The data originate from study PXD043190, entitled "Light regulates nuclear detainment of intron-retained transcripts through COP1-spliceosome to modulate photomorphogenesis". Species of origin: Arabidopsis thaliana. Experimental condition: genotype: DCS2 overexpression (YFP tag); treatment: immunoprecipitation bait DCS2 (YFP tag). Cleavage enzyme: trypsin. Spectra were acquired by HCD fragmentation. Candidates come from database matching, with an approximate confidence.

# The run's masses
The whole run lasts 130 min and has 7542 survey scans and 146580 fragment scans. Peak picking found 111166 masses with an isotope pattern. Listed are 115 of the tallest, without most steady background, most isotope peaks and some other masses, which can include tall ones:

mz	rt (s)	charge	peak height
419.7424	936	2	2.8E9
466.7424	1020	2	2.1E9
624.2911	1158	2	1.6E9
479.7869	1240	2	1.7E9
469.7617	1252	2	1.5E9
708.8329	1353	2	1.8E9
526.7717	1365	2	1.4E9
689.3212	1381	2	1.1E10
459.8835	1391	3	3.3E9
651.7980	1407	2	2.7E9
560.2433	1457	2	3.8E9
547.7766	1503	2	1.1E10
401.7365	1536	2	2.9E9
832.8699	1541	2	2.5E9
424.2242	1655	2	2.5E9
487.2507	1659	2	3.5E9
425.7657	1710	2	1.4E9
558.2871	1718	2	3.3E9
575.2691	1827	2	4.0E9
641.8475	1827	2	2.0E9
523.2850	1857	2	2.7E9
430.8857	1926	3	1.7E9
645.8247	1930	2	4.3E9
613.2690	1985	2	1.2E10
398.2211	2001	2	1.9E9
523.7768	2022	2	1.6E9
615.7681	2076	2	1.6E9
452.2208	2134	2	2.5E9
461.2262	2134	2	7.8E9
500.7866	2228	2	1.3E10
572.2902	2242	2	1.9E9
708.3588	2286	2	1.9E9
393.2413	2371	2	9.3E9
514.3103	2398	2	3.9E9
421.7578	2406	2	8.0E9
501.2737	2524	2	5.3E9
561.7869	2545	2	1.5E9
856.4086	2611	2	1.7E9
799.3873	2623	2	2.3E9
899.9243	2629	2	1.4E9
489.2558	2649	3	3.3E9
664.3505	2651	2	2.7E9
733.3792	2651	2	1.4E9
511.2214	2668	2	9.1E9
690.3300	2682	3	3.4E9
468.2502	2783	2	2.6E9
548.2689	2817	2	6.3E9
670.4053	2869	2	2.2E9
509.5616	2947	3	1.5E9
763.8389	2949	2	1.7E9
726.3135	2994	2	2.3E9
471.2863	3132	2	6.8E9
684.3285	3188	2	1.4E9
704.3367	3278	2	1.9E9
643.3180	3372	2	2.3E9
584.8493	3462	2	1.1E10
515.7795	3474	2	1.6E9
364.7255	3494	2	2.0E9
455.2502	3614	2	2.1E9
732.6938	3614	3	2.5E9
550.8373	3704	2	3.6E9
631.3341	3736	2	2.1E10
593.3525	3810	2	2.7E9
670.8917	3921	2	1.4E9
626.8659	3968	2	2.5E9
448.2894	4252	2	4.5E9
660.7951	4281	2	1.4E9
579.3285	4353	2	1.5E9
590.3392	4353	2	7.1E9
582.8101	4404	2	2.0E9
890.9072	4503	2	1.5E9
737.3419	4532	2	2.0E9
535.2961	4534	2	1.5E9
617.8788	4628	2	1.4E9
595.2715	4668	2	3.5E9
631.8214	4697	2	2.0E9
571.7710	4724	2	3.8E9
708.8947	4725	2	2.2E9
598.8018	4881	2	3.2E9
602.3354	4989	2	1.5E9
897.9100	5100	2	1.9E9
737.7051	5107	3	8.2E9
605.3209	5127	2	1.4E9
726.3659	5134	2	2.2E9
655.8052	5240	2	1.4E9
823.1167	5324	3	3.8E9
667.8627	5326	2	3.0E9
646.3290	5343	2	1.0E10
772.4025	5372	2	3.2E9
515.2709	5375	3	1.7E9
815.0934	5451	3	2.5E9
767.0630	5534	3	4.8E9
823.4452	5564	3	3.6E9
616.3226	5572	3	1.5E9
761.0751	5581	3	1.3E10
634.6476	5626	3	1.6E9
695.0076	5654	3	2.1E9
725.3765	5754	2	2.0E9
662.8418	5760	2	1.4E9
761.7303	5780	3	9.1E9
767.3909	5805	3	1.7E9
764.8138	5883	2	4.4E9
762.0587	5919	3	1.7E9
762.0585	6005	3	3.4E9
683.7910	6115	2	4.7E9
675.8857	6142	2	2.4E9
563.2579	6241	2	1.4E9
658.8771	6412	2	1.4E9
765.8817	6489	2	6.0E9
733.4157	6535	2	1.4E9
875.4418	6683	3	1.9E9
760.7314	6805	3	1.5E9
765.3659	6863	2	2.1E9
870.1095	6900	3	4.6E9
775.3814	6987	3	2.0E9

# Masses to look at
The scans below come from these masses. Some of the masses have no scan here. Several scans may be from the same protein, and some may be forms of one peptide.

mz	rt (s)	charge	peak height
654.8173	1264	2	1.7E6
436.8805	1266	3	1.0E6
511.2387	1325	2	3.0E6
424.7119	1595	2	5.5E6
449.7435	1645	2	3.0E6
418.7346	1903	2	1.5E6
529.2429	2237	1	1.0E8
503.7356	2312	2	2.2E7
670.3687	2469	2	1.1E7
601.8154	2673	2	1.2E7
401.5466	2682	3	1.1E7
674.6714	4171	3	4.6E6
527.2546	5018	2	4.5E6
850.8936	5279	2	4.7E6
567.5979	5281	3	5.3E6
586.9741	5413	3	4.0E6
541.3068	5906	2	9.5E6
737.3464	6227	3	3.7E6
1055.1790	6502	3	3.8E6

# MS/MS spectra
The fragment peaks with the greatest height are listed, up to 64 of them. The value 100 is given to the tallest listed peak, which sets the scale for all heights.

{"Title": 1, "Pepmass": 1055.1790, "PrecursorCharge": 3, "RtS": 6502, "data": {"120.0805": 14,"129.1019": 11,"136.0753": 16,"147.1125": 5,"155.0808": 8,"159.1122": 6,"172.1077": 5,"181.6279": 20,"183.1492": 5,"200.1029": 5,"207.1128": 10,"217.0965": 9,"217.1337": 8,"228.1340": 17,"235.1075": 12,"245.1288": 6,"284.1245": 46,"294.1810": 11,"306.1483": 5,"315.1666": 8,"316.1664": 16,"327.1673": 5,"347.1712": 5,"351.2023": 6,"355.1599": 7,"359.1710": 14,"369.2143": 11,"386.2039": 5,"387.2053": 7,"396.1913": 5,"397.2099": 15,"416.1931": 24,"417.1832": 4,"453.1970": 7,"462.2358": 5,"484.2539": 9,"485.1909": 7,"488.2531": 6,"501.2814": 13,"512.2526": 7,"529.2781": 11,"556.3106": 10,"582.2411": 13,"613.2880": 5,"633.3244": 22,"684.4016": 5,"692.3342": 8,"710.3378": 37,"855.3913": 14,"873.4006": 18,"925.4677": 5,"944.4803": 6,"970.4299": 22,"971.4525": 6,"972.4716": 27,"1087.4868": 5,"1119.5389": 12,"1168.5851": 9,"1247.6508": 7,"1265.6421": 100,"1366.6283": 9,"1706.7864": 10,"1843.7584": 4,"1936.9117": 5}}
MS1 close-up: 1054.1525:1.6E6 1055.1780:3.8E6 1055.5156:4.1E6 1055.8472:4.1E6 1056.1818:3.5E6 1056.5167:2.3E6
Suggested sequence: FSVQAPGEIPFNGIYYDPPEEEKYVFK
ID confidence: 0.90
Annotation: 147.1125 (y1), 294.1810 (y2), 556.3106 (y4), 684.4016 (y5), 1168.5851 (y9), 1265.6421 (y10), 633.3244 (y10++), 1706.7864 (y13), 235.1075 (b2), 462.2358 (b4), 129.1019 (y1-H2O), 925.4677 (y7-NH3), 217.0965 (b2-H2O), 316.1664 (b3-H2O), 613.2880 (b6-NH3), 207.1128 (a2), 284.1245 (int(PGE)), 315.1666 (int(SVQ)), 355.1599 (int(APGE)), 359.1710 (int(PFN)), 386.2039 (int(SVQA)), 397.2099 (int(PGEI)), 416.1931 (int(PFNG)), 453.1970 (int(PPEE)), 485.1909 (int(PEEE)), 529.2781 (int(PFNGI)), 582.2411 (int(PPEEE)), 692.3342 (int(PFNGIY)), 710.3378 (int(PPEEEK)), 120.0805 (Imm-F), 136.0753 (Imm-Y)

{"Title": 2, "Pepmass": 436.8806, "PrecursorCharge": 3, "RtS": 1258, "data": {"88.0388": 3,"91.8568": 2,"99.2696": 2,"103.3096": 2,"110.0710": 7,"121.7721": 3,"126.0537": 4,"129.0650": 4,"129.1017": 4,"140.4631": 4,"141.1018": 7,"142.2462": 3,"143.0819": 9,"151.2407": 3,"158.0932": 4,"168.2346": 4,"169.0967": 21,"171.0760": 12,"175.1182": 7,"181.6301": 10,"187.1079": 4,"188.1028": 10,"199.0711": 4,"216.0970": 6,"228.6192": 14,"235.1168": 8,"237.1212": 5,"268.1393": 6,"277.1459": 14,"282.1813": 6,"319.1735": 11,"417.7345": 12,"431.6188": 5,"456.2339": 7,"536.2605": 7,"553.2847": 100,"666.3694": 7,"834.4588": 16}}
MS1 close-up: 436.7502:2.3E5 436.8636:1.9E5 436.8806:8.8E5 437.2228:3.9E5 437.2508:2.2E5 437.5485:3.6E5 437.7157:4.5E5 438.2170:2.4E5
Suggested sequence: NTDGSPAIPHGSR
ID confidence: 0.99
Annotation: 175.1182 (y1), 319.1735 (y3), 456.2339 (y4), 228.6192 (y4++), 553.2847 (y5), 277.1459 (y5++), 666.3694 (y6), 834.4588 (y8), 417.7345 (y8++), 216.0970 (b2), 158.0932 (y1-NH3), 536.2605 (y5-NH3), 268.1393 (y5-H2O++), 199.0711 (b2-NH3), 188.1028 (a2), 141.1018 (int(PA-CO)), 169.0967 (int(PA)), 235.1168 (int(PH)), 282.1813 (int(PAI)), 88.0388 (Imm-D), 110.0710 (Imm-H)

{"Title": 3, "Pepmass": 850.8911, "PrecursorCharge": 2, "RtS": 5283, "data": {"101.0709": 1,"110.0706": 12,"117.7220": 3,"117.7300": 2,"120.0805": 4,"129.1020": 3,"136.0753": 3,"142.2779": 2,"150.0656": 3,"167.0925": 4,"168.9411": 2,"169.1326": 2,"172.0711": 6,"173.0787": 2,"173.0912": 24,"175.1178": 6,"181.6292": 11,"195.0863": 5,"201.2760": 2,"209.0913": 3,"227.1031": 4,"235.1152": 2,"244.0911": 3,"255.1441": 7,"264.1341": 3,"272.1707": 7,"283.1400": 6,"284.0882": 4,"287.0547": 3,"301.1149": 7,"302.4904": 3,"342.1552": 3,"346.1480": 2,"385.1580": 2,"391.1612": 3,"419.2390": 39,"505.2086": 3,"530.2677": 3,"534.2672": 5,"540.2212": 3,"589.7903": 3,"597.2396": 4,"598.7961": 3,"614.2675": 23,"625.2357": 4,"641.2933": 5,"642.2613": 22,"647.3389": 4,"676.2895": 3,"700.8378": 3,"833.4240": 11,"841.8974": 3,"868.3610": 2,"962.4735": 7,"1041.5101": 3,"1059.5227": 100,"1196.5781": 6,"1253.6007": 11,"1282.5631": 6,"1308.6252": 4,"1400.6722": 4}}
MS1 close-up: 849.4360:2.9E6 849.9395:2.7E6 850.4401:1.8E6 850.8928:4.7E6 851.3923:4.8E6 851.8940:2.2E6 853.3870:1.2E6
Suggested sequence: GNEFGHPEWIDFPR
ID confidence: 0.99
Annotation: 175.1178 (y1), 272.1707 (y2), 419.2390 (y3), 534.2672 (y4), 647.3389 (y5), 833.4240 (y6), 962.4735 (y7), 1059.5227 (y8), 530.2677 (y8++), 1196.5781 (y9), 598.7961 (y9++), 1253.6007 (y10), 1400.6722 (y11), 700.8378 (y11++), 172.0711 (b2), 301.1149 (b3), 505.2086 (b5), 642.2613 (b6), 868.3610 (b8), 1282.5631 (b11), 255.1441 (y2-NH3), 1041.5101 (y8-H2O), 589.7903 (y9-H2O++), 284.0882 (b3-NH3), 625.2357 (b6-NH3), 614.2675 (a6), 841.8974 (prec-H2O++), 167.0925 (int(GH-CO)), 195.0863 (int(GH)), 209.0913 (int(PE-H2O)), 227.1031 (int(PE)), 244.0911 (int(NE)), 342.1552 (int(FGH)), 391.1612 (int(NEF)), 641.2933 (int(PEWID)), 110.0706 (Imm-H), 120.0805 (Imm-F)

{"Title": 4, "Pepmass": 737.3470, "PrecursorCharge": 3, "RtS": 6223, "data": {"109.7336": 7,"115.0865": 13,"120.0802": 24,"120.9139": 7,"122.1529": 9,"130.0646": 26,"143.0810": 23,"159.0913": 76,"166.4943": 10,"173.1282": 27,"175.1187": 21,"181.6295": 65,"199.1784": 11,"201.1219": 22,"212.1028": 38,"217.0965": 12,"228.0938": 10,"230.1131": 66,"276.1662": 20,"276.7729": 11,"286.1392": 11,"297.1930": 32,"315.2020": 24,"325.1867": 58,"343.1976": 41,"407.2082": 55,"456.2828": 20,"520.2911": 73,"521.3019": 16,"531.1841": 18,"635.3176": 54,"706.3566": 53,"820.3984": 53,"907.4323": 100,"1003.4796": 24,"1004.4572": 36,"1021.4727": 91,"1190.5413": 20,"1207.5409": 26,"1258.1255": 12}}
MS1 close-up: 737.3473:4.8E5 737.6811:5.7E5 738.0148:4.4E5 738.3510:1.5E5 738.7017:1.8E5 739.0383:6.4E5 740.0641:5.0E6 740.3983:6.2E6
Suggested sequence: AASLIGDFNNWNSNADIMTR
ID confidence: 0.99
Annotation: 175.1187 (y1), 276.1662 (y2), 407.2082 (y3), 520.2911 (y4), 635.3176 (y5), 706.3566 (y6), 820.3984 (y7), 907.4323 (y8), 1021.4727 (y9), 1207.5409 (y10), 143.0810 (b2), 230.1131 (b3), 343.1976 (b4), 456.2828 (b5), 1003.4796 (b10), 212.1028 (b3-H2O), 325.1867 (b4-H2O), 115.0865 (a2), 315.2020 (a4), 173.1282 (int(SL-CO)), 201.1219 (int(SL)), 286.1392 (int(IGD)), 120.0802 (Imm-F), 159.0913 (Imm-W)

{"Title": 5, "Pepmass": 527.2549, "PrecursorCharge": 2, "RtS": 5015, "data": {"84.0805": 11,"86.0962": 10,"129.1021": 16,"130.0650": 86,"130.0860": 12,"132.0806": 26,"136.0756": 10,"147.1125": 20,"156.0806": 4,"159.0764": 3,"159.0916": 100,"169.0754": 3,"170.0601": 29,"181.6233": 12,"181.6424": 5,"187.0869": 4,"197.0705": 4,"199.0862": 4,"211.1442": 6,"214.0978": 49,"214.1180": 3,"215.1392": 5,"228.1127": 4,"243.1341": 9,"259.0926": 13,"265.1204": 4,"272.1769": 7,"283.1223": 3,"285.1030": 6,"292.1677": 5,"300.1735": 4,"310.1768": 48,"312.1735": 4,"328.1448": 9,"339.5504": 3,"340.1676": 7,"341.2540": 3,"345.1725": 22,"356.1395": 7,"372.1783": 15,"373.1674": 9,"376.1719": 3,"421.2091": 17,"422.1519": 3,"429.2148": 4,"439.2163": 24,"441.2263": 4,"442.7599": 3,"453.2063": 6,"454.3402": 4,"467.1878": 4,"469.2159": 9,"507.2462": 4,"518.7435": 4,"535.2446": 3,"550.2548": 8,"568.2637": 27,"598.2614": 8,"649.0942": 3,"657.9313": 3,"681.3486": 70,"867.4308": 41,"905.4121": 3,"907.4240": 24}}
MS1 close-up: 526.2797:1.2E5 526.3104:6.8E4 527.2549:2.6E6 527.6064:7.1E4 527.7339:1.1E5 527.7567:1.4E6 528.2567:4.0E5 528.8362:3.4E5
Suggested sequence: WWLEEYK
ID confidence: 0.99
Annotation: 147.1125 (y1), 310.1768 (y2), 439.2163 (y3), 568.2637 (y4), 681.3486 (y5), 867.4308 (y6), 373.1674 (b2), 129.1021 (y1-H2O), 130.0860 (y1-NH3), 292.1677 (y2-H2O), 421.2091 (y3-H2O), 550.2548 (y4-H2O), 345.1725 (a2), 518.7435 (prec-NH3++), 215.1392 (int(LE-CO)), 243.1341 (int(LE)), 259.0926 (int(EE)), 272.1769 (int(WL-CO)), 300.1735 (int(WL)), 372.1783 (int(LEE)), 429.2148 (int(WLE)), 535.2446 (int(LEEY)), 84.0805 (Imm-K-NH3), 86.0962 (Imm-L/I), 136.0756 (Imm-Y), 159.0916 (Imm-W)

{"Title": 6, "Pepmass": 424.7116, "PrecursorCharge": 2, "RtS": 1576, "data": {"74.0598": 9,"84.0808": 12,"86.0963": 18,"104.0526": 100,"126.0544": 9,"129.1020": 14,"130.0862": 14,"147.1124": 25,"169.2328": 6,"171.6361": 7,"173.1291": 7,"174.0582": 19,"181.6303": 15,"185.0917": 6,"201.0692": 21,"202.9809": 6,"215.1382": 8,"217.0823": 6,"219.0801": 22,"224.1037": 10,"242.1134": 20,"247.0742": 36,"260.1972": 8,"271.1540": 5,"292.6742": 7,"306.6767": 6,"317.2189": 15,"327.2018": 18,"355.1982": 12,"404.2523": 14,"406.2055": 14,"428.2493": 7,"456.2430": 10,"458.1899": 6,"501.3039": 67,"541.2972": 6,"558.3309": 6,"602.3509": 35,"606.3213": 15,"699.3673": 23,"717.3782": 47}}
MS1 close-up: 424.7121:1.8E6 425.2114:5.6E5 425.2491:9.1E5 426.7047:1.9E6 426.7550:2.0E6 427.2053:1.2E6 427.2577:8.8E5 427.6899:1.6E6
Suggested sequence: MDTPSGIK
ID confidence: 0.99
Annotation: 147.1124 (y1), 260.1972 (y2), 317.2189 (y3), 404.2523 (y4), 501.3039 (y5), 602.3509 (y6), 717.3782 (y7), 247.0742 (b2), 129.1020 (y1-H2O), 130.0862 (y1-NH3), 292.6742 (y6-H2O++), 699.3673 (y7-H2O), 219.0801 (a2), 185.0917 (int(PS)), 217.0823 (int(DT)), 224.1037 (int(PSG-H2O)), 242.1134 (int(PSG)), 355.1982 (int(PSGI)), 74.0598 (Imm-T), 84.0808 (Imm-K-NH3), 86.0963 (Imm-L/I), 104.0526 (Imm-M)

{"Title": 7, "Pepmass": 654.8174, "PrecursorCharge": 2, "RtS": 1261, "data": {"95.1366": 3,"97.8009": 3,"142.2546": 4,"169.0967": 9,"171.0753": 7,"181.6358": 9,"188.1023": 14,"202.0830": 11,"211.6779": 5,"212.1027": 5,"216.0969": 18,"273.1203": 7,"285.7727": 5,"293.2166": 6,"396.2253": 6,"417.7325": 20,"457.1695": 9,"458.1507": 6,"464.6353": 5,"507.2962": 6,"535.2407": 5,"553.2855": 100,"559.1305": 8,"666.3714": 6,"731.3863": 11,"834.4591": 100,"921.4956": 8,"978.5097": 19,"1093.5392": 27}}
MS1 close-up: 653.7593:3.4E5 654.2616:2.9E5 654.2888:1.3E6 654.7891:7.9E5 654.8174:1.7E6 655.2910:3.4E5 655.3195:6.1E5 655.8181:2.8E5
Same neutral mass as scan 2, in a different charge state and at about the same time. The peaks in common include that scan's b2, y5, y6, y8 and y8++.
Suggested sequence: NTDGSPAIPHGSR
ID confidence: 0.99
Annotation: 553.2855 (y5), 666.3714 (y6), 834.4591 (y8), 417.7325 (y8++), 921.4956 (y9), 978.5097 (y10), 1093.5392 (y11), 216.0969 (b2), 457.1695 (b5-H2O), 458.1507 (b5-NH3), 188.1023 (a2), 169.0967 (int(PA))

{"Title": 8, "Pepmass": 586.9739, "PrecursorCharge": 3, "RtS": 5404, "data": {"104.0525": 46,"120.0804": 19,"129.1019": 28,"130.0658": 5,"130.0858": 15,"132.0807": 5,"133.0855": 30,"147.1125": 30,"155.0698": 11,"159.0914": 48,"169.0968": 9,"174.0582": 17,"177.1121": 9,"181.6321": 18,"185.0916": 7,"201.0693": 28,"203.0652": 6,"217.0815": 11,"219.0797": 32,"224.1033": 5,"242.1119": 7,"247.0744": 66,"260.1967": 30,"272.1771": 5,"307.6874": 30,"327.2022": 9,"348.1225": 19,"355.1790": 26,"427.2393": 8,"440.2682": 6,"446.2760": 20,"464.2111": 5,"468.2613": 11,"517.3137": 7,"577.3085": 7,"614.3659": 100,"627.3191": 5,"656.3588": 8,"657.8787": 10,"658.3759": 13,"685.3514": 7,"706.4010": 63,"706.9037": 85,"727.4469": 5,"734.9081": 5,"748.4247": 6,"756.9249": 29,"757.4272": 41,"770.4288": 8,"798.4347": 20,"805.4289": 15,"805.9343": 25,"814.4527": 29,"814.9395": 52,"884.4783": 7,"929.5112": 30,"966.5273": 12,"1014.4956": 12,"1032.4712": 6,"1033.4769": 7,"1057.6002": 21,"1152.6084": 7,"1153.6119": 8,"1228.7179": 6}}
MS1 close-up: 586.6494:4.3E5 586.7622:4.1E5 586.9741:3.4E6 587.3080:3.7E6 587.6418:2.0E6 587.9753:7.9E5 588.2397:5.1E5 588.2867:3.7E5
Relative to scan 6, the neutral mass is about 910.49 Da heavier. Recurring here: scan 6's b2, y1 and y2.
Suggested sequence: MDTPSGIKDSIPAWIK
ID confidence: 0.99
Annotation: 147.1125 (y1), 260.1967 (y2), 446.2760 (y3), 517.3137 (y4), 614.3659 (y5), 307.6874 (y5++), 727.4469 (y6), 929.5112 (y8), 1057.6002 (y9), 657.8787 (y12++), 706.4010 (y13++), 756.9249 (y14++), 247.0744 (b2), 348.1225 (b3), 1032.4712 (b10), 129.1019 (y1-H2O), 130.0858 (y1-NH3), 805.4289 (y15-H2O++), 805.9343 (y15-NH3++), 464.2111 (b9-H2O++), 219.0797 (a2), 169.0968 (int(PA)), 185.0916 (int(PS)), 203.0652 (int(DS)), 217.0815 (int(DT)), 224.1033 (int(PSG-H2O)), 242.1119 (int(PSG)), 355.1790 (int(PAW)), 468.2613 (int(IPAW)), 104.0525 (Imm-M), 159.0914 (Imm-W), 658.3759 (y12++ isotope), 706.9037 (y13++ isotope), 757.4272 (y14++ isotope), 1033.4769 (b10 isotope)

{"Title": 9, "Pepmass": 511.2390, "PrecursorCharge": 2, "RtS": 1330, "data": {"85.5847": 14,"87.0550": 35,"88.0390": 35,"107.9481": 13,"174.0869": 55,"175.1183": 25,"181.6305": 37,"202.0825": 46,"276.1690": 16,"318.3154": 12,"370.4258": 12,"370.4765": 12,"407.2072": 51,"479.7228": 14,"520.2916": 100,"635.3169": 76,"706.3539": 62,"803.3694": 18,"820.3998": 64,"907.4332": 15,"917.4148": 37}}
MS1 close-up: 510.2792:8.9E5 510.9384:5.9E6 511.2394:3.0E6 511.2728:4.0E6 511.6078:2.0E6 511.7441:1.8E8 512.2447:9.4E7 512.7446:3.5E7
Relative to scan 4, the neutral mass is about 1188.56 Da lighter. Recurring here: scan 4's y1, y2, y3, y4, y5, y6, y7 and y8.
Suggested sequence: NSNADIMTR
ID confidence: 0.99
Annotation: 175.1183 (y1), 276.1690 (y2), 407.2072 (y3), 520.2916 (y4), 635.3169 (y5), 706.3539 (y6), 820.3998 (y7), 907.4332 (y8), 202.0825 (b2), 803.3694 (y7-NH3), 87.0550 (a1), 174.0869 (a2), 88.0390 (Imm-D)

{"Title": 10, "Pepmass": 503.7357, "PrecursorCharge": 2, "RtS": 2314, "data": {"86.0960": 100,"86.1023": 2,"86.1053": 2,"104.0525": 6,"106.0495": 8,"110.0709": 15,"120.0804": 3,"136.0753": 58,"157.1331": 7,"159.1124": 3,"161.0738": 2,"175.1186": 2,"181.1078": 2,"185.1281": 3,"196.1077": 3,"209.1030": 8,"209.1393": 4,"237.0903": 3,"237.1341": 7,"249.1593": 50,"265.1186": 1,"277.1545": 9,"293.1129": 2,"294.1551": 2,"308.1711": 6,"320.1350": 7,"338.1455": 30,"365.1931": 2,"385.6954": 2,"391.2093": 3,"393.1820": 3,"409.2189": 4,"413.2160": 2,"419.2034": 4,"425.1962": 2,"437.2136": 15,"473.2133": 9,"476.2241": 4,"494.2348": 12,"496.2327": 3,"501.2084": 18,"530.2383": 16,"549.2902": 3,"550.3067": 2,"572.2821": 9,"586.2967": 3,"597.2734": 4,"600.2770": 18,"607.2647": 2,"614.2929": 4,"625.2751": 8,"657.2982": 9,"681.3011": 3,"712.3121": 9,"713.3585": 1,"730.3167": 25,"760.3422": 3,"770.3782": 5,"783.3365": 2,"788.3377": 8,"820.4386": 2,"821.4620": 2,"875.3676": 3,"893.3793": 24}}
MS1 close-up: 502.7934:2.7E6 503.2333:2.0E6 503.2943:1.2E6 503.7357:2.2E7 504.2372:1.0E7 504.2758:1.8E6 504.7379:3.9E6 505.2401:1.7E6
Suggested sequence: IYEAHVGMS
ID confidence: 0.99
Annotation: 106.0495 (y1), 237.0903 (y2), 393.1820 (y4), 530.2383 (y5), 730.3167 (y7), 893.3793 (y8), 277.1545 (b2), 614.2929 (b5), 713.3585 (b6), 770.3782 (b7), 385.6954 (b7++), 712.3121 (y7-H2O), 875.3676 (y8-H2O), 249.1593 (a2), 586.2967 (a5), 181.1078 (int(AH-CO)), 209.1030 (int(AH)), 209.1393 (int(HV-CO)), 237.1341 (int(HV)), 265.1186 (int(YE-CO)), 293.1129 (int(YE)), 294.1551 (int(HVG)), 308.1711 (int(AHV)), 320.1350 (int(EAH-H2O)), 338.1455 (int(EAH)), 365.1931 (int(AHVG)), 425.1962 (int(HVGM)), 437.2136 (int(EAHV)), 501.2084 (int(YEAH)), 86.0960 (Imm-L/I), 104.0525 (Imm-M), 110.0709 (Imm-H), 136.0753 (Imm-Y)

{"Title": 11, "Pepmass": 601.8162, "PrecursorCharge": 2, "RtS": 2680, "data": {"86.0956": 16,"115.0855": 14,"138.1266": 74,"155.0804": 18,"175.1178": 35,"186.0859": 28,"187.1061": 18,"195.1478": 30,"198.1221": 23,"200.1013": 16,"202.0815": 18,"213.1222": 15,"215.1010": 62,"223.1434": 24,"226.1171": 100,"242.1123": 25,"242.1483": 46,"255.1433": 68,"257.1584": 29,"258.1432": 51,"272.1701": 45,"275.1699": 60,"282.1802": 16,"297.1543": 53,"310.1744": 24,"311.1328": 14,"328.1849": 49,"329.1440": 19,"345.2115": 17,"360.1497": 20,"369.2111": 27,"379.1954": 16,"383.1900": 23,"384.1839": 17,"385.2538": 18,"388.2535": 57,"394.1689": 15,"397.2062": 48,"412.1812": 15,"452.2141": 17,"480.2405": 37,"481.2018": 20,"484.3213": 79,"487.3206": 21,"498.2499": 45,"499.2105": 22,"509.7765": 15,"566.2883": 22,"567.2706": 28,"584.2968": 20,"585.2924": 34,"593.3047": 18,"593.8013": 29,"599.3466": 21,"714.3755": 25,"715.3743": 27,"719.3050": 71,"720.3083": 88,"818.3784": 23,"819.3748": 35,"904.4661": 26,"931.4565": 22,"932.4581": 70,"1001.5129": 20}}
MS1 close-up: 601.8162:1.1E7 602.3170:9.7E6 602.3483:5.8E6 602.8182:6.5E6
Suggested sequence: ANFRDDVLPR
ID confidence: 0.99
Annotation: 175.1178 (y1), 272.1701 (y2), 385.2538 (y3), 484.3213 (y4), 599.3466 (y5), 714.3755 (y6), 186.0859 (b2), 719.3050 (b6), 818.3784 (b7), 931.4565 (b8), 255.1433 (y2-NH3), 593.3047 (prec-NH3++), 328.1849 (int(DVL)), 86.0956 (Imm-L/I)

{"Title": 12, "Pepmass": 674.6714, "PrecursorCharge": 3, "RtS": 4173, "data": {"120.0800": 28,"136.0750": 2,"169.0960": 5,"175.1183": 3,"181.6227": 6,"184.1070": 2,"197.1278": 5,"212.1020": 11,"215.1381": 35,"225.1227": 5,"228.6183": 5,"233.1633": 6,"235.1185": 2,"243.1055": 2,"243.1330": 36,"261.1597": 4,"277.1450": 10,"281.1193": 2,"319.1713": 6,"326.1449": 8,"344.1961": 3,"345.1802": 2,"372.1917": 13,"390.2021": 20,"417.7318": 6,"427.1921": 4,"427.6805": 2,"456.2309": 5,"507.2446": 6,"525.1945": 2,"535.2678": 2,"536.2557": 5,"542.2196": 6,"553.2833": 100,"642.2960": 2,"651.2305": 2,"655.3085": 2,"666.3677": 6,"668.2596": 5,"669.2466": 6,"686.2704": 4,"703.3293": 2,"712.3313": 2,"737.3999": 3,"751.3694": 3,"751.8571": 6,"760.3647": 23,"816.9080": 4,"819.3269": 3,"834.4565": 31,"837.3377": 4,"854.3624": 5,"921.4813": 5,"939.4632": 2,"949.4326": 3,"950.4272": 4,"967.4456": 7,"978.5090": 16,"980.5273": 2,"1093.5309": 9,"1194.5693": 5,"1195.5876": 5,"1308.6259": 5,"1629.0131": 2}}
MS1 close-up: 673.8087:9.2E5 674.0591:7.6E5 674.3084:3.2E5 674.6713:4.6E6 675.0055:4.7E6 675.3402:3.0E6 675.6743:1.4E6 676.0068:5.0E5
Compared with scan 7, this peptide measures about 713.37 Da heavier. The peaks in common include that scan's y5, y6, y8, y8++, y9, y10 and y11.
Suggested sequence: EIFLPNNTDGSPAIPHGSR
ID confidence: 0.99
Annotation: 175.1183 (y1), 319.1713 (y3), 456.2309 (y4), 228.6183 (y4++), 553.2833 (y5), 277.1450 (y5++), 666.3677 (y6), 737.3999 (y7), 834.4565 (y8), 417.7318 (y8++), 921.4813 (y9), 978.5090 (y10), 1093.5309 (y11), 1308.6259 (y13), 760.3647 (y15++), 816.9080 (y16++), 243.1330 (b2), 390.2021 (b3), 535.2678 (y5-H2O), 536.2557 (y5-NH3), 703.3293 (y14-NH3++), 751.8571 (y15-NH3++), 225.1227 (b2-H2O), 372.1917 (b3-H2O), 215.1381 (a2), 169.0960 (int(PA)), 184.1070 (int(PN-CO)), 212.1020 (int(PN)), 233.1633 (int(IF-CO)), 235.1185 (int(PH)), 261.1597 (int(IF)), 326.1449 (int(PNN)), 427.1921 (int(PNNT)), 542.2196 (int(PNNTD)), 120.0800 (Imm-F)

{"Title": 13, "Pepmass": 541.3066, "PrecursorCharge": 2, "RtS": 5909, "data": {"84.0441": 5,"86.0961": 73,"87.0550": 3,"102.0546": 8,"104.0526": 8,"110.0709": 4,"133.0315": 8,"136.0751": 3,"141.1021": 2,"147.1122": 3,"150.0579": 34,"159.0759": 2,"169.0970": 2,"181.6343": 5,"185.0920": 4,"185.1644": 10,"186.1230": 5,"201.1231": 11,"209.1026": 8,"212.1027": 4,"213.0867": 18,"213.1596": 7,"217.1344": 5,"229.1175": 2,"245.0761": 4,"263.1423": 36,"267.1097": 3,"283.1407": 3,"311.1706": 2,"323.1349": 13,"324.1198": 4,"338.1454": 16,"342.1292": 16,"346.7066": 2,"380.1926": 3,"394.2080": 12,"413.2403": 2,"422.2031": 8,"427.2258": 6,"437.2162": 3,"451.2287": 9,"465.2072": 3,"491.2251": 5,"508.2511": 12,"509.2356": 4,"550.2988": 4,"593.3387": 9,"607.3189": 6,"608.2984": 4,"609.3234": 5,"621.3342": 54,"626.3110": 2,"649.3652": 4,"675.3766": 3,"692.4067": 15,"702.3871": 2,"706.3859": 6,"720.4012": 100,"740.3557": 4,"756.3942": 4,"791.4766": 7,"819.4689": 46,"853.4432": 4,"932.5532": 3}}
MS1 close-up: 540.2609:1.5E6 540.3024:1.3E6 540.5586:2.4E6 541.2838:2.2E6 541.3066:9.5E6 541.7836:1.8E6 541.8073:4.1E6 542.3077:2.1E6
Suggested sequence: AHELGLVVLM
ID confidence: 0.99
Annotation: 150.0579 (y1), 263.1423 (y2), 209.1026 (b2), 338.1454 (b3), 451.2287 (b4), 508.2511 (b5), 621.3342 (b6), 311.1706 (b6++), 720.4012 (b7), 819.4689 (b8), 932.5532 (b9), 702.3871 (b7-H2O), 593.3387 (a6), 692.4067 (a7), 791.4766 (a8), 185.1644 (int(LV-CO)), 213.1596 (int(LV)), 267.1097 (int(HE)), 380.1926 (int(HEL)), 413.2403 (int(ELGL)), 437.2162 (int(HELG)), 84.0441 (Imm-E-H2O), 86.0961 (Imm-L/I), 102.0546 (Imm-E), 104.0526 (Imm-M), 110.0709 (Imm-H)

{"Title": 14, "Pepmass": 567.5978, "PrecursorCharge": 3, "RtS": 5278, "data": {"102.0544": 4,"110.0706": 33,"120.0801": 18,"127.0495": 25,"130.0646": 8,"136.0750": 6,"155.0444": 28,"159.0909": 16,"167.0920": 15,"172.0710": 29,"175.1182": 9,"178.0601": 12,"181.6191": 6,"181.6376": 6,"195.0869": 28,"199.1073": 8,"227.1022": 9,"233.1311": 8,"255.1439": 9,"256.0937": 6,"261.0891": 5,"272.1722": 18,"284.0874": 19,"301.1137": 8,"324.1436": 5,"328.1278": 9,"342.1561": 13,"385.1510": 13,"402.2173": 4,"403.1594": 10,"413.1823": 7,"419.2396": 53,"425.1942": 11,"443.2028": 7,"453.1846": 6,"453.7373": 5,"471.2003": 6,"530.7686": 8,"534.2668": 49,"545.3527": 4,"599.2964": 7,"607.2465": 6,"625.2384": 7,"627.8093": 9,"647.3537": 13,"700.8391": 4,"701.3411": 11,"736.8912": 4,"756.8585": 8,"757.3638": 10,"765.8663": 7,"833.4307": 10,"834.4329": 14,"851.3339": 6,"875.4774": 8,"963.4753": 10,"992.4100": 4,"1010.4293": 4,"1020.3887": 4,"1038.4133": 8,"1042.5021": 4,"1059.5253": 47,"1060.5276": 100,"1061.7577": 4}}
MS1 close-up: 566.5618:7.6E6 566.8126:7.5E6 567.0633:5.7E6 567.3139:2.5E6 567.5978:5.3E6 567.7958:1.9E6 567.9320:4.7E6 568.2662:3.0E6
Same neutral mass as scan 3, at another charge and at about the same time. Recurring here: scan 3's y1, y2, y3, y4, y5, y6, y8 and y11++.
Suggested sequence: GNEFGHPEWIDFPR
ID confidence: 0.99
Annotation: 175.1182 (y1), 272.1722 (y2), 419.2396 (y3), 534.2668 (y4), 647.3537 (y5), 833.4307 (y6), 1059.5253 (y8), 700.8391 (y11++), 172.0710 (b2), 301.1137 (b3), 255.1439 (y2-NH3), 402.2173 (y3-NH3), 1042.5021 (y8-NH3), 155.0444 (b2-NH3), 284.0874 (b3-NH3), 625.2384 (b6-NH3), 851.3339 (b8-NH3), 167.0920 (int(GH-CO)), 195.0869 (int(GH)), 199.1073 (int(PE-CO)), 227.1022 (int(PE)), 342.1561 (int(FGH)), 413.1823 (int(PEW)), 471.2003 (int(EFGH)), 102.0544 (Imm-E), 110.0706 (Imm-H), 120.0801 (Imm-F), 159.0909 (Imm-W)

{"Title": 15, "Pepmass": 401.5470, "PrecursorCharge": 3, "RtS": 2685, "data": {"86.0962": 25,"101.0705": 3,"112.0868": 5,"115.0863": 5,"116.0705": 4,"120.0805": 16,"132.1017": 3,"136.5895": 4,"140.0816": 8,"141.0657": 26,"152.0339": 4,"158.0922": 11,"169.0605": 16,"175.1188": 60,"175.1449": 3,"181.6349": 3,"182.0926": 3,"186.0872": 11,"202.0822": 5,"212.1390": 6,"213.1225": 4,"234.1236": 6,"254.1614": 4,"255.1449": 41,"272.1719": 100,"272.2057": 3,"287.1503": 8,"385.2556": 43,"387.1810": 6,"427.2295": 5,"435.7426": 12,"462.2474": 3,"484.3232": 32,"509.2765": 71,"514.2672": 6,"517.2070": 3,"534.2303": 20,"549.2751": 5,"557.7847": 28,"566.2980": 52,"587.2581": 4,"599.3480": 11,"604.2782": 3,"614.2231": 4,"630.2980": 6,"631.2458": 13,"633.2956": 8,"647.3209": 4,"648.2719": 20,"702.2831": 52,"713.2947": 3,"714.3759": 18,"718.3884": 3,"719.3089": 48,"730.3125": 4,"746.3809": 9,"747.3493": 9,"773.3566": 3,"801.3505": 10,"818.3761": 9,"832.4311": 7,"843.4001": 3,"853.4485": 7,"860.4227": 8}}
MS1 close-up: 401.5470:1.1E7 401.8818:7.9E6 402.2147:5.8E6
The same neutral mass as scan 11, at another charge and at about the same time. Shared peaks include scan 11's b6, b7, y1, y2, y3, y4, y5 and y6.
Suggested sequence: ANFRDDVLPR
ID confidence: 0.99
Annotation: 175.1188 (y1), 272.1719 (y2), 136.5895 (y2++), 385.2556 (y3), 484.3232 (y4), 599.3480 (y5), 714.3759 (y6), 435.7426 (y7++), 509.2765 (y8++), 566.2980 (y9++), 186.0872 (b2), 604.2782 (b5), 719.3089 (b6), 818.3761 (b7), 254.1614 (y2-H2O), 255.1449 (y2-NH3), 853.4485 (y7-NH3), 427.2295 (y7-NH3++), 557.7847 (y9-NH3++), 169.0605 (b2-NH3), 587.2581 (b5-NH3), 702.2831 (b6-NH3), 801.3505 (b7-NH3), 158.0922 (a2), 534.2303 (int(FRDD)), 86.0962 (Imm-L/I), 112.0868 (Imm-R-NH3), 120.0805 (Imm-F)

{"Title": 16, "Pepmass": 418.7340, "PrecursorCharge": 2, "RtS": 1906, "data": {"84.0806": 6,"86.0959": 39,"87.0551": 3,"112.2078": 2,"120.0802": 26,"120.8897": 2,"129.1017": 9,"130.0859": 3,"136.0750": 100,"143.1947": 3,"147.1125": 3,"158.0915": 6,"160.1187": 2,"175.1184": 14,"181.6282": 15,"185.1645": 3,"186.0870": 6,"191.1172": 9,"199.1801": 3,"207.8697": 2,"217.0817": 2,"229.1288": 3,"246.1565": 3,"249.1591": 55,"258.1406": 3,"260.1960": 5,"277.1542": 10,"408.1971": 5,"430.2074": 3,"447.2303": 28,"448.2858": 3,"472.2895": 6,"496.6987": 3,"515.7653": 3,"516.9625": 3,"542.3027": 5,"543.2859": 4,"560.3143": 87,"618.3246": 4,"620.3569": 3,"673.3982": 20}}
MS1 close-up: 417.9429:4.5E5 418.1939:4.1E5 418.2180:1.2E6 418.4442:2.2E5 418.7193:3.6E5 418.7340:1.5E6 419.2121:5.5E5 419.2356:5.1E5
Suggested sequence: YLLSNAR
ID confidence: 0.85
Annotation: 175.1184 (y1), 246.1565 (y2), 447.2303 (y4), 560.3143 (y5), 673.3982 (y6), 277.1542 (b2), 158.0915 (y1-NH3), 229.1288 (y2-NH3), 430.2074 (y4-NH3), 542.3027 (y5-H2O), 543.2859 (y5-NH3), 249.1591 (a2), 186.0870 (int(NA)), 86.0959 (Imm-L/I), 87.0551 (Imm-N), 136.0750 (Imm-Y)

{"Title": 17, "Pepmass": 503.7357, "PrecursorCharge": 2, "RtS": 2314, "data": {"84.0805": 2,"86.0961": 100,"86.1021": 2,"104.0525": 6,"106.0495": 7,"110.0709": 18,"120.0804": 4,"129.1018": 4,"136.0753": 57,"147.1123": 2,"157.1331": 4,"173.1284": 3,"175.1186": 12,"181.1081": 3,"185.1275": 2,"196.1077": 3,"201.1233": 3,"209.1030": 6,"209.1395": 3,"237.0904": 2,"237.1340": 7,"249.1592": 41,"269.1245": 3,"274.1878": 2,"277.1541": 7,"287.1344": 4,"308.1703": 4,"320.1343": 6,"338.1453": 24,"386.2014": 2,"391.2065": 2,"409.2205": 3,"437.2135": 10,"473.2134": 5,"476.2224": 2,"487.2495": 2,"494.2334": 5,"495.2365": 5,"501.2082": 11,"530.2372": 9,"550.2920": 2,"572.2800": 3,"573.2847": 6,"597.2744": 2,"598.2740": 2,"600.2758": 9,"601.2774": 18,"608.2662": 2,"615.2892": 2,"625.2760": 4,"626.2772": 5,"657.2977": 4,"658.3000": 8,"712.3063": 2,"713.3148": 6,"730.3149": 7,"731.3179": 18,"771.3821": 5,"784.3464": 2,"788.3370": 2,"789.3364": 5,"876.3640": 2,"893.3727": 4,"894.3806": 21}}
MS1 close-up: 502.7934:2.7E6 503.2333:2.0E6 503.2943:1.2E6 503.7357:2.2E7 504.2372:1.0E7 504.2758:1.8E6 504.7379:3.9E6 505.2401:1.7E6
The same precursor as scan 10 and at about the same time. The peaks in common include that scan's b2, y1, y2, y5, y7 and y8.
Suggested sequence: IYEAHVGMS
ID confidence: 0.80
Annotation: 106.0495 (y1), 237.0904 (y2), 530.2372 (y5), 601.2774 (y6), 730.3149 (y7), 893.3727 (y8), 277.1541 (b2), 712.3063 (y7-H2O), 249.1592 (a2), 181.1081 (int(AH-CO)), 209.1030 (int(AH)), 209.1395 (int(HV-CO)), 237.1340 (int(HV)), 308.1703 (int(AHV)), 320.1343 (int(EAH-H2O)), 338.1453 (int(EAH)), 437.2135 (int(EAHV)), 501.2082 (int(YEAH)), 86.0961 (Imm-L/I), 104.0525 (Imm-M), 110.0709 (Imm-H), 136.0753 (Imm-Y)

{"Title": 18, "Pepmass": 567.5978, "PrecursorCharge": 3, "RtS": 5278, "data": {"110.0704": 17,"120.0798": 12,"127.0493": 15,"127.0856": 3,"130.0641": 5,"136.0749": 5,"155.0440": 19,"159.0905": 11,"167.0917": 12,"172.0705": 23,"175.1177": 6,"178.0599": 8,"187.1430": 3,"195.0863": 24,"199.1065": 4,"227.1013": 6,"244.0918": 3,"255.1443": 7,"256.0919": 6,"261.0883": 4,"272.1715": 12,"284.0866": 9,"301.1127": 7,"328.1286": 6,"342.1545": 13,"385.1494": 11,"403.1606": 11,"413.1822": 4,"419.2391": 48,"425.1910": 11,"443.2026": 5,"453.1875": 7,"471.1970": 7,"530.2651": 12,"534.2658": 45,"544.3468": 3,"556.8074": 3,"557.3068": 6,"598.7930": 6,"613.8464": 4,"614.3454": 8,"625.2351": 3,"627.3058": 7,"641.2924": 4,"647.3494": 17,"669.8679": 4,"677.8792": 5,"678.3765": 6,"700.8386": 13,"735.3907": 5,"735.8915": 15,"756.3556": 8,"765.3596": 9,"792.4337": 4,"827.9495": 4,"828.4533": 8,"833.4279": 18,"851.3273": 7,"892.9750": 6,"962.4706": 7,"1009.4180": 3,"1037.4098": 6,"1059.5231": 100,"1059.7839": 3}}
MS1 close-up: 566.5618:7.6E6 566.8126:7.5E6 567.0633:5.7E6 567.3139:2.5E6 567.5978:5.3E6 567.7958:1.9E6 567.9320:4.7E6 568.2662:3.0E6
The same precursor as scan 14 and at about the same time. The peaks in common include that scan's y1, y2, y3, y4, y5, y6, y8 and y11++.
Suggested sequence: GNEFGHPEWIDFPR
ID confidence: 0.99
Annotation: 175.1177 (y1), 272.1715 (y2), 419.2391 (y3), 534.2658 (y4), 647.3494 (y5), 833.4279 (y6), 962.4706 (y7), 1059.5231 (y8), 530.2651 (y8++), 598.7930 (y9++), 627.3058 (y10++), 700.8386 (y11++), 765.3596 (y12++), 172.0705 (b2), 301.1127 (b3), 255.1443 (y2-NH3), 756.3556 (y12-H2O++), 155.0440 (b2-NH3), 284.0866 (b3-NH3), 625.2351 (b6-NH3), 851.3273 (b8-NH3), 1037.4098 (b9-NH3), 167.0917 (int(GH-CO)), 195.0863 (int(GH)), 199.1065 (int(PE-CO)), 227.1013 (int(PE)), 244.0918 (int(NE)), 342.1545 (int(FGH)), 413.1822 (int(PEW)), 471.1970 (int(EFGH)), 641.2924 (int(PEWID)), 110.0704 (Imm-H), 120.0798 (Imm-F), 159.0905 (Imm-W)

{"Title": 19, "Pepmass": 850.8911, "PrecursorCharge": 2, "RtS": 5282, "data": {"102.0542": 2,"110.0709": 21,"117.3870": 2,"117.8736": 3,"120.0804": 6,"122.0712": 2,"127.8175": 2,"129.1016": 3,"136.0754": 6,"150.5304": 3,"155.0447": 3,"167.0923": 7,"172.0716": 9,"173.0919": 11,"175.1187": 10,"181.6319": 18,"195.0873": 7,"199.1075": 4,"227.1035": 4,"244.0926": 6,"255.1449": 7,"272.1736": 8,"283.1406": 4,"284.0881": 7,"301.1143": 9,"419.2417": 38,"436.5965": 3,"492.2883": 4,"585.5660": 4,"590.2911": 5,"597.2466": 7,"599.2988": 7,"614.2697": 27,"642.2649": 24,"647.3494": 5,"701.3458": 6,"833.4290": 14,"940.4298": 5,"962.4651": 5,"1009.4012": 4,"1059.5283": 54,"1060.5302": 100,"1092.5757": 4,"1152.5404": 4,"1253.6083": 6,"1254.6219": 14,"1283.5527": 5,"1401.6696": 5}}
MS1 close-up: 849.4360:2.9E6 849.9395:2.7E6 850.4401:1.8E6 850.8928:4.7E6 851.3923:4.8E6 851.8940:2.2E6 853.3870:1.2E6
Same precursor as scan 3 and at about the same time. The peaks in common include scan 3's y1, y2, y3, y5, y6, y7, y8 and y10.
Suggested sequence: GNEFGHPEWIDFPR
ID confidence: 0.99
Annotation: 175.1187 (y1), 272.1736 (y2), 419.2417 (y3), 647.3494 (y5), 833.4290 (y6), 962.4651 (y7), 1059.5283 (y8), 1253.6083 (y10), 172.0716 (b2), 301.1143 (b3), 642.2649 (b6), 255.1449 (y2-NH3), 590.2911 (y9-NH3++), 155.0447 (b2-NH3), 284.0881 (b3-NH3), 614.2697 (a6), 167.0923 (int(GH-CO)), 195.0873 (int(GH)), 199.1075 (int(PE-CO)), 227.1035 (int(PE)), 244.0926 (int(NE)), 102.0542 (Imm-E), 110.0709 (Imm-H), 120.0804 (Imm-F)

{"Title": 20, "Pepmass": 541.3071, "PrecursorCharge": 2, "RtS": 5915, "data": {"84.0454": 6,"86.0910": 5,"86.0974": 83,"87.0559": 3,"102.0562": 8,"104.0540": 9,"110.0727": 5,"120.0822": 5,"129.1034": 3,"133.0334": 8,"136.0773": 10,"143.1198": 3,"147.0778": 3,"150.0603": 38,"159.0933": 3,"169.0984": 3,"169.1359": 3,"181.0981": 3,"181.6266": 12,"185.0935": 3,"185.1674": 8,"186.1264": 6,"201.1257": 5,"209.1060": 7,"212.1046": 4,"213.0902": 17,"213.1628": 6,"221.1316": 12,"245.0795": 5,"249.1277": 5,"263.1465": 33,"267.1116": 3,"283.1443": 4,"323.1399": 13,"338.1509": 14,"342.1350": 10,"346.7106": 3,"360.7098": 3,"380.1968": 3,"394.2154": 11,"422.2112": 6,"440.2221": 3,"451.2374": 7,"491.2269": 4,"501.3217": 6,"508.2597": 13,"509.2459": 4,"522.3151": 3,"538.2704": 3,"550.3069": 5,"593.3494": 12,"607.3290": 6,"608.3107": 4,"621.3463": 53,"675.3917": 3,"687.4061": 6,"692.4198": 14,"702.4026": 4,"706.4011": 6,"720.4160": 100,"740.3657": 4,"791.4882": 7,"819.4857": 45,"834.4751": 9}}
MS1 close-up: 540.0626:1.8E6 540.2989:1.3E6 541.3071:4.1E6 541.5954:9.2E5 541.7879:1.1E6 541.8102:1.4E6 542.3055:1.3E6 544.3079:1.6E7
The same precursor as scan 13 and at about the same time. Shared peaks include scan 13's b3, b4, b5, b6, b7, b8, y1 and y2.
Suggested sequence: AHELGLVVLM
ID confidence: 0.99
Annotation: 150.0603 (y1), 263.1465 (y2), 209.1060 (b2), 338.1509 (b3), 451.2374 (b4), 508.2597 (b5), 621.3463 (b6), 720.4160 (b7), 360.7098 (b7++), 819.4857 (b8), 702.4026 (b7-H2O), 593.3494 (a6), 692.4198 (a7), 791.4882 (a8), 185.1674 (int(LV-CO)), 213.1628 (int(LV)), 267.1116 (int(HE)), 380.1968 (int(HEL)), 84.0454 (Imm-E-H2O), 86.0974 (Imm-L/I), 102.0562 (Imm-E), 104.0540 (Imm-M), 110.0727 (Imm-H)

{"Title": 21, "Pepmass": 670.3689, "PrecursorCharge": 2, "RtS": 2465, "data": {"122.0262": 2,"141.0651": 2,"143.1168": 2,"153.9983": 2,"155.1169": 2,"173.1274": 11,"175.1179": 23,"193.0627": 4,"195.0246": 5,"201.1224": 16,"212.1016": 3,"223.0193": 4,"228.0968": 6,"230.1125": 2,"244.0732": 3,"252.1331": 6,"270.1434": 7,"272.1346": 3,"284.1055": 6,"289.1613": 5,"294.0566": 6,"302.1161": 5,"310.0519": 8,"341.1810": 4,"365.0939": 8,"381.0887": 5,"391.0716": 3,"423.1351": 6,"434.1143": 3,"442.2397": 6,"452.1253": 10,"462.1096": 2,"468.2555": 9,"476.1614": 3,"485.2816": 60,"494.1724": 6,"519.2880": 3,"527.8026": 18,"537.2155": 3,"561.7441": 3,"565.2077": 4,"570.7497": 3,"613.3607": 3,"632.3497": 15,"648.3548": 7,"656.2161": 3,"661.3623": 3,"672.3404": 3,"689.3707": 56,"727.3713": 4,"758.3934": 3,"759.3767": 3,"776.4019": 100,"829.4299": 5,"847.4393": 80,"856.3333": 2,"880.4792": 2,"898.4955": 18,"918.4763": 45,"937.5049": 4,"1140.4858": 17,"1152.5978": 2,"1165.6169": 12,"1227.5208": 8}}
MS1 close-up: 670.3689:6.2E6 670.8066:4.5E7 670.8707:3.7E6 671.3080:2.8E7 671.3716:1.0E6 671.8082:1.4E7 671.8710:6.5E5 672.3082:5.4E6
Suggested sequence: AVDRPSTPLIDR
ID confidence: 0.80
Annotation: 175.1179 (y1), 613.3607 (y5), 898.4955 (y8), 527.8026 (y9++), 442.2397 (b4), 727.3713 (b7), 937.5049 (b9), 1165.6169 (b11), 272.1346 (y2-H2O), 880.4792 (y8-H2O), 519.2880 (y9-NH3++), 1152.5978 (y10-NH3), 143.1168 (a2), 661.3623 (prec-H2O++)

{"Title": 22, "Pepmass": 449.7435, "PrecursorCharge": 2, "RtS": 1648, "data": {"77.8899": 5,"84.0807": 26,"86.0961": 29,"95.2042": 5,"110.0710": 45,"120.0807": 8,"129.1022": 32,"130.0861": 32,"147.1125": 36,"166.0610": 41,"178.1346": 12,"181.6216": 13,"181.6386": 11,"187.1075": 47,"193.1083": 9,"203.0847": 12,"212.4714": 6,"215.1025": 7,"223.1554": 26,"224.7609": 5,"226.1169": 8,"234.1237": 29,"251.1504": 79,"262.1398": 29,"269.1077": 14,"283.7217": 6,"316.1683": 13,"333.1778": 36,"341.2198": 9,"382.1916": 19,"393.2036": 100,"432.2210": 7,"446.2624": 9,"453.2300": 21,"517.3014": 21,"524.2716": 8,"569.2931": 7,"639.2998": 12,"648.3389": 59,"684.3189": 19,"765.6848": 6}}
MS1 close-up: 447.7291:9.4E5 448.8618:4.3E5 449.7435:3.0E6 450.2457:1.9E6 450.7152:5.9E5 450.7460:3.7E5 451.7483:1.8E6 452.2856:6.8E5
Suggested sequence: LHMAIADK
ID confidence: 0.99
Annotation: 147.1125 (y1), 262.1398 (y2), 333.1778 (y3), 446.2624 (y4), 517.3014 (y5), 648.3389 (y6), 393.2036 (y7++), 251.1504 (b2), 382.1916 (b3), 453.2300 (b4), 129.1022 (y1-H2O), 130.0861 (y1-NH3), 223.1554 (a2), 203.0847 (int(MA)), 269.1077 (int(HM)), 316.1683 (int(MAI)), 84.0807 (Imm-K-NH3), 86.0961 (Imm-L/I), 110.0710 (Imm-H)

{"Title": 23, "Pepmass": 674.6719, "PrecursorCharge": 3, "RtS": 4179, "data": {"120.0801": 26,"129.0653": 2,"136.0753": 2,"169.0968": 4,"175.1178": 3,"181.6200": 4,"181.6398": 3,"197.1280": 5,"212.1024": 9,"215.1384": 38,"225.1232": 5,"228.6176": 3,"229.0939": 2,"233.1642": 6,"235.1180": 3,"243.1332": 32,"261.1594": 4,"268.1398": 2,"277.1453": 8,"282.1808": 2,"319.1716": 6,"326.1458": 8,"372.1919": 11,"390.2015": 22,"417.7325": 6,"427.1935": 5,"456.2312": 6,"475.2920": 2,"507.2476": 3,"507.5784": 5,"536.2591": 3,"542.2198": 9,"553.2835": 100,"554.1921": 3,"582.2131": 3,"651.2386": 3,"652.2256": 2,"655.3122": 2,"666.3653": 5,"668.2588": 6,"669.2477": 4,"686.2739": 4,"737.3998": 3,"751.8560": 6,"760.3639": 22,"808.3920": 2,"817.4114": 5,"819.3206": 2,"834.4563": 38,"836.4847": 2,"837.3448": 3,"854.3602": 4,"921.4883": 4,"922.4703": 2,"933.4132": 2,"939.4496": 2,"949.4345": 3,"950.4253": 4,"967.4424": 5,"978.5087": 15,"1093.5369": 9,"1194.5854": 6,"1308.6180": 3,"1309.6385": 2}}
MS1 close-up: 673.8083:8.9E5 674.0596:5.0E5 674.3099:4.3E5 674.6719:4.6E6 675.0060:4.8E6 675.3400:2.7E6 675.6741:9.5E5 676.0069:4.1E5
The same precursor as scan 12 and at about the same time. Recurring here: scan 12's y7, y8, y8++, y9, y10, y11, y13 and y15++.
Suggested sequence: EIFLPNNTDGSPAIPHGSR
ID confidence: 0.99
Annotation: 175.1178 (y1), 319.1716 (y3), 456.2312 (y4), 228.6176 (y4++), 553.2835 (y5), 277.1453 (y5++), 666.3653 (y6), 737.3998 (y7), 834.4563 (y8), 417.7325 (y8++), 921.4883 (y9), 978.5087 (y10), 1093.5369 (y11), 1194.5854 (y12), 1308.6180 (y13), 760.3639 (y15++), 243.1332 (b2), 390.2015 (b3), 536.2591 (y5-NH3), 268.1398 (y5-H2O++), 751.8560 (y15-NH3++), 808.3920 (y16-NH3++), 225.1232 (b2-H2O), 372.1919 (b3-H2O), 215.1384 (a2), 169.0968 (int(PA)), 212.1024 (int(PN)), 229.0939 (int(NN)), 233.1642 (int(IF-CO)), 235.1180 (int(PH)), 261.1594 (int(IF)), 282.1808 (int(PAI)), 326.1458 (int(PNN)), 427.1935 (int(PNNT)), 542.2198 (int(PNNTD)), 120.0801 (Imm-F)

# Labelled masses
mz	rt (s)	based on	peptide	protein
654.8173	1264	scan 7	NTDGSPAIPHGSR	SBE2.2
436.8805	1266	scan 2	NTDGSPAIPHGSR	SBE2.2
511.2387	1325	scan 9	NSNADIMTR	SBE2.2
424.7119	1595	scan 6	MDTPSGIK	SBE2.2 (or a close relative)
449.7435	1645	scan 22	LHMAIADK	SBE2.2
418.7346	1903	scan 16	YLLSNAR	SBE2.2 (or a close relative)
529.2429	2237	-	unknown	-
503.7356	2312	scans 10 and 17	IYEAHVGMS	SBE2.2
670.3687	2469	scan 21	AVDRPSTPLIDR (uncertain)	SBE2.2, if the peptide is right
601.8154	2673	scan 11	ANFRDDVLPR	SBE2.2 (or a close relative)
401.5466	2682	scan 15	ANFRDDVLPR	SBE2.2 (or a close relative)
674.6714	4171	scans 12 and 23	EIFLPNNTDGSPAIPHGSR	SBE2.2
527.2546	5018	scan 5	WWLEEYK	SBE2.2 (or a close relative)
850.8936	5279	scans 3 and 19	GNEFGHPEWIDFPR	SBE2.2 (or a close relative)
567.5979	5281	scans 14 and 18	GNEFGHPEWIDFPR	SBE2.2 (or a close relative)
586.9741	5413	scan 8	MDTPSGIKDSIPAWIK	SBE2.2 (or a close relative)
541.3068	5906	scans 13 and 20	AHELGLVVLM	SBE2.2 (or a close relative)
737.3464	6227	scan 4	AASLIGDFNNWNSNADIMTR	SBE2.2
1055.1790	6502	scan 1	FSVQAPGEIPFNGIYYDPPEEEKYVFK	SBE2.2

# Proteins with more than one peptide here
- Scans 1, 2, 3, 4, 5, 6, 7, 8, 9, 10, 11, 12, 13, 14, 15, 16, 18, 19, 20, 22 and 23: 14 peptides of 1,4-alpha-glucan-branching enzyme 2-2, chloroplastic/amyloplastic (SBE2.2, Q9LZS3). These scans cover residues 190-209, 216-234, 239-281, 293-301, 311-320, 370-379, 431-444, 529-536 and 633-646 of its 805 residues. 7 of the peptides could also come from a close relative. Scans 17 and 21 may belong here too.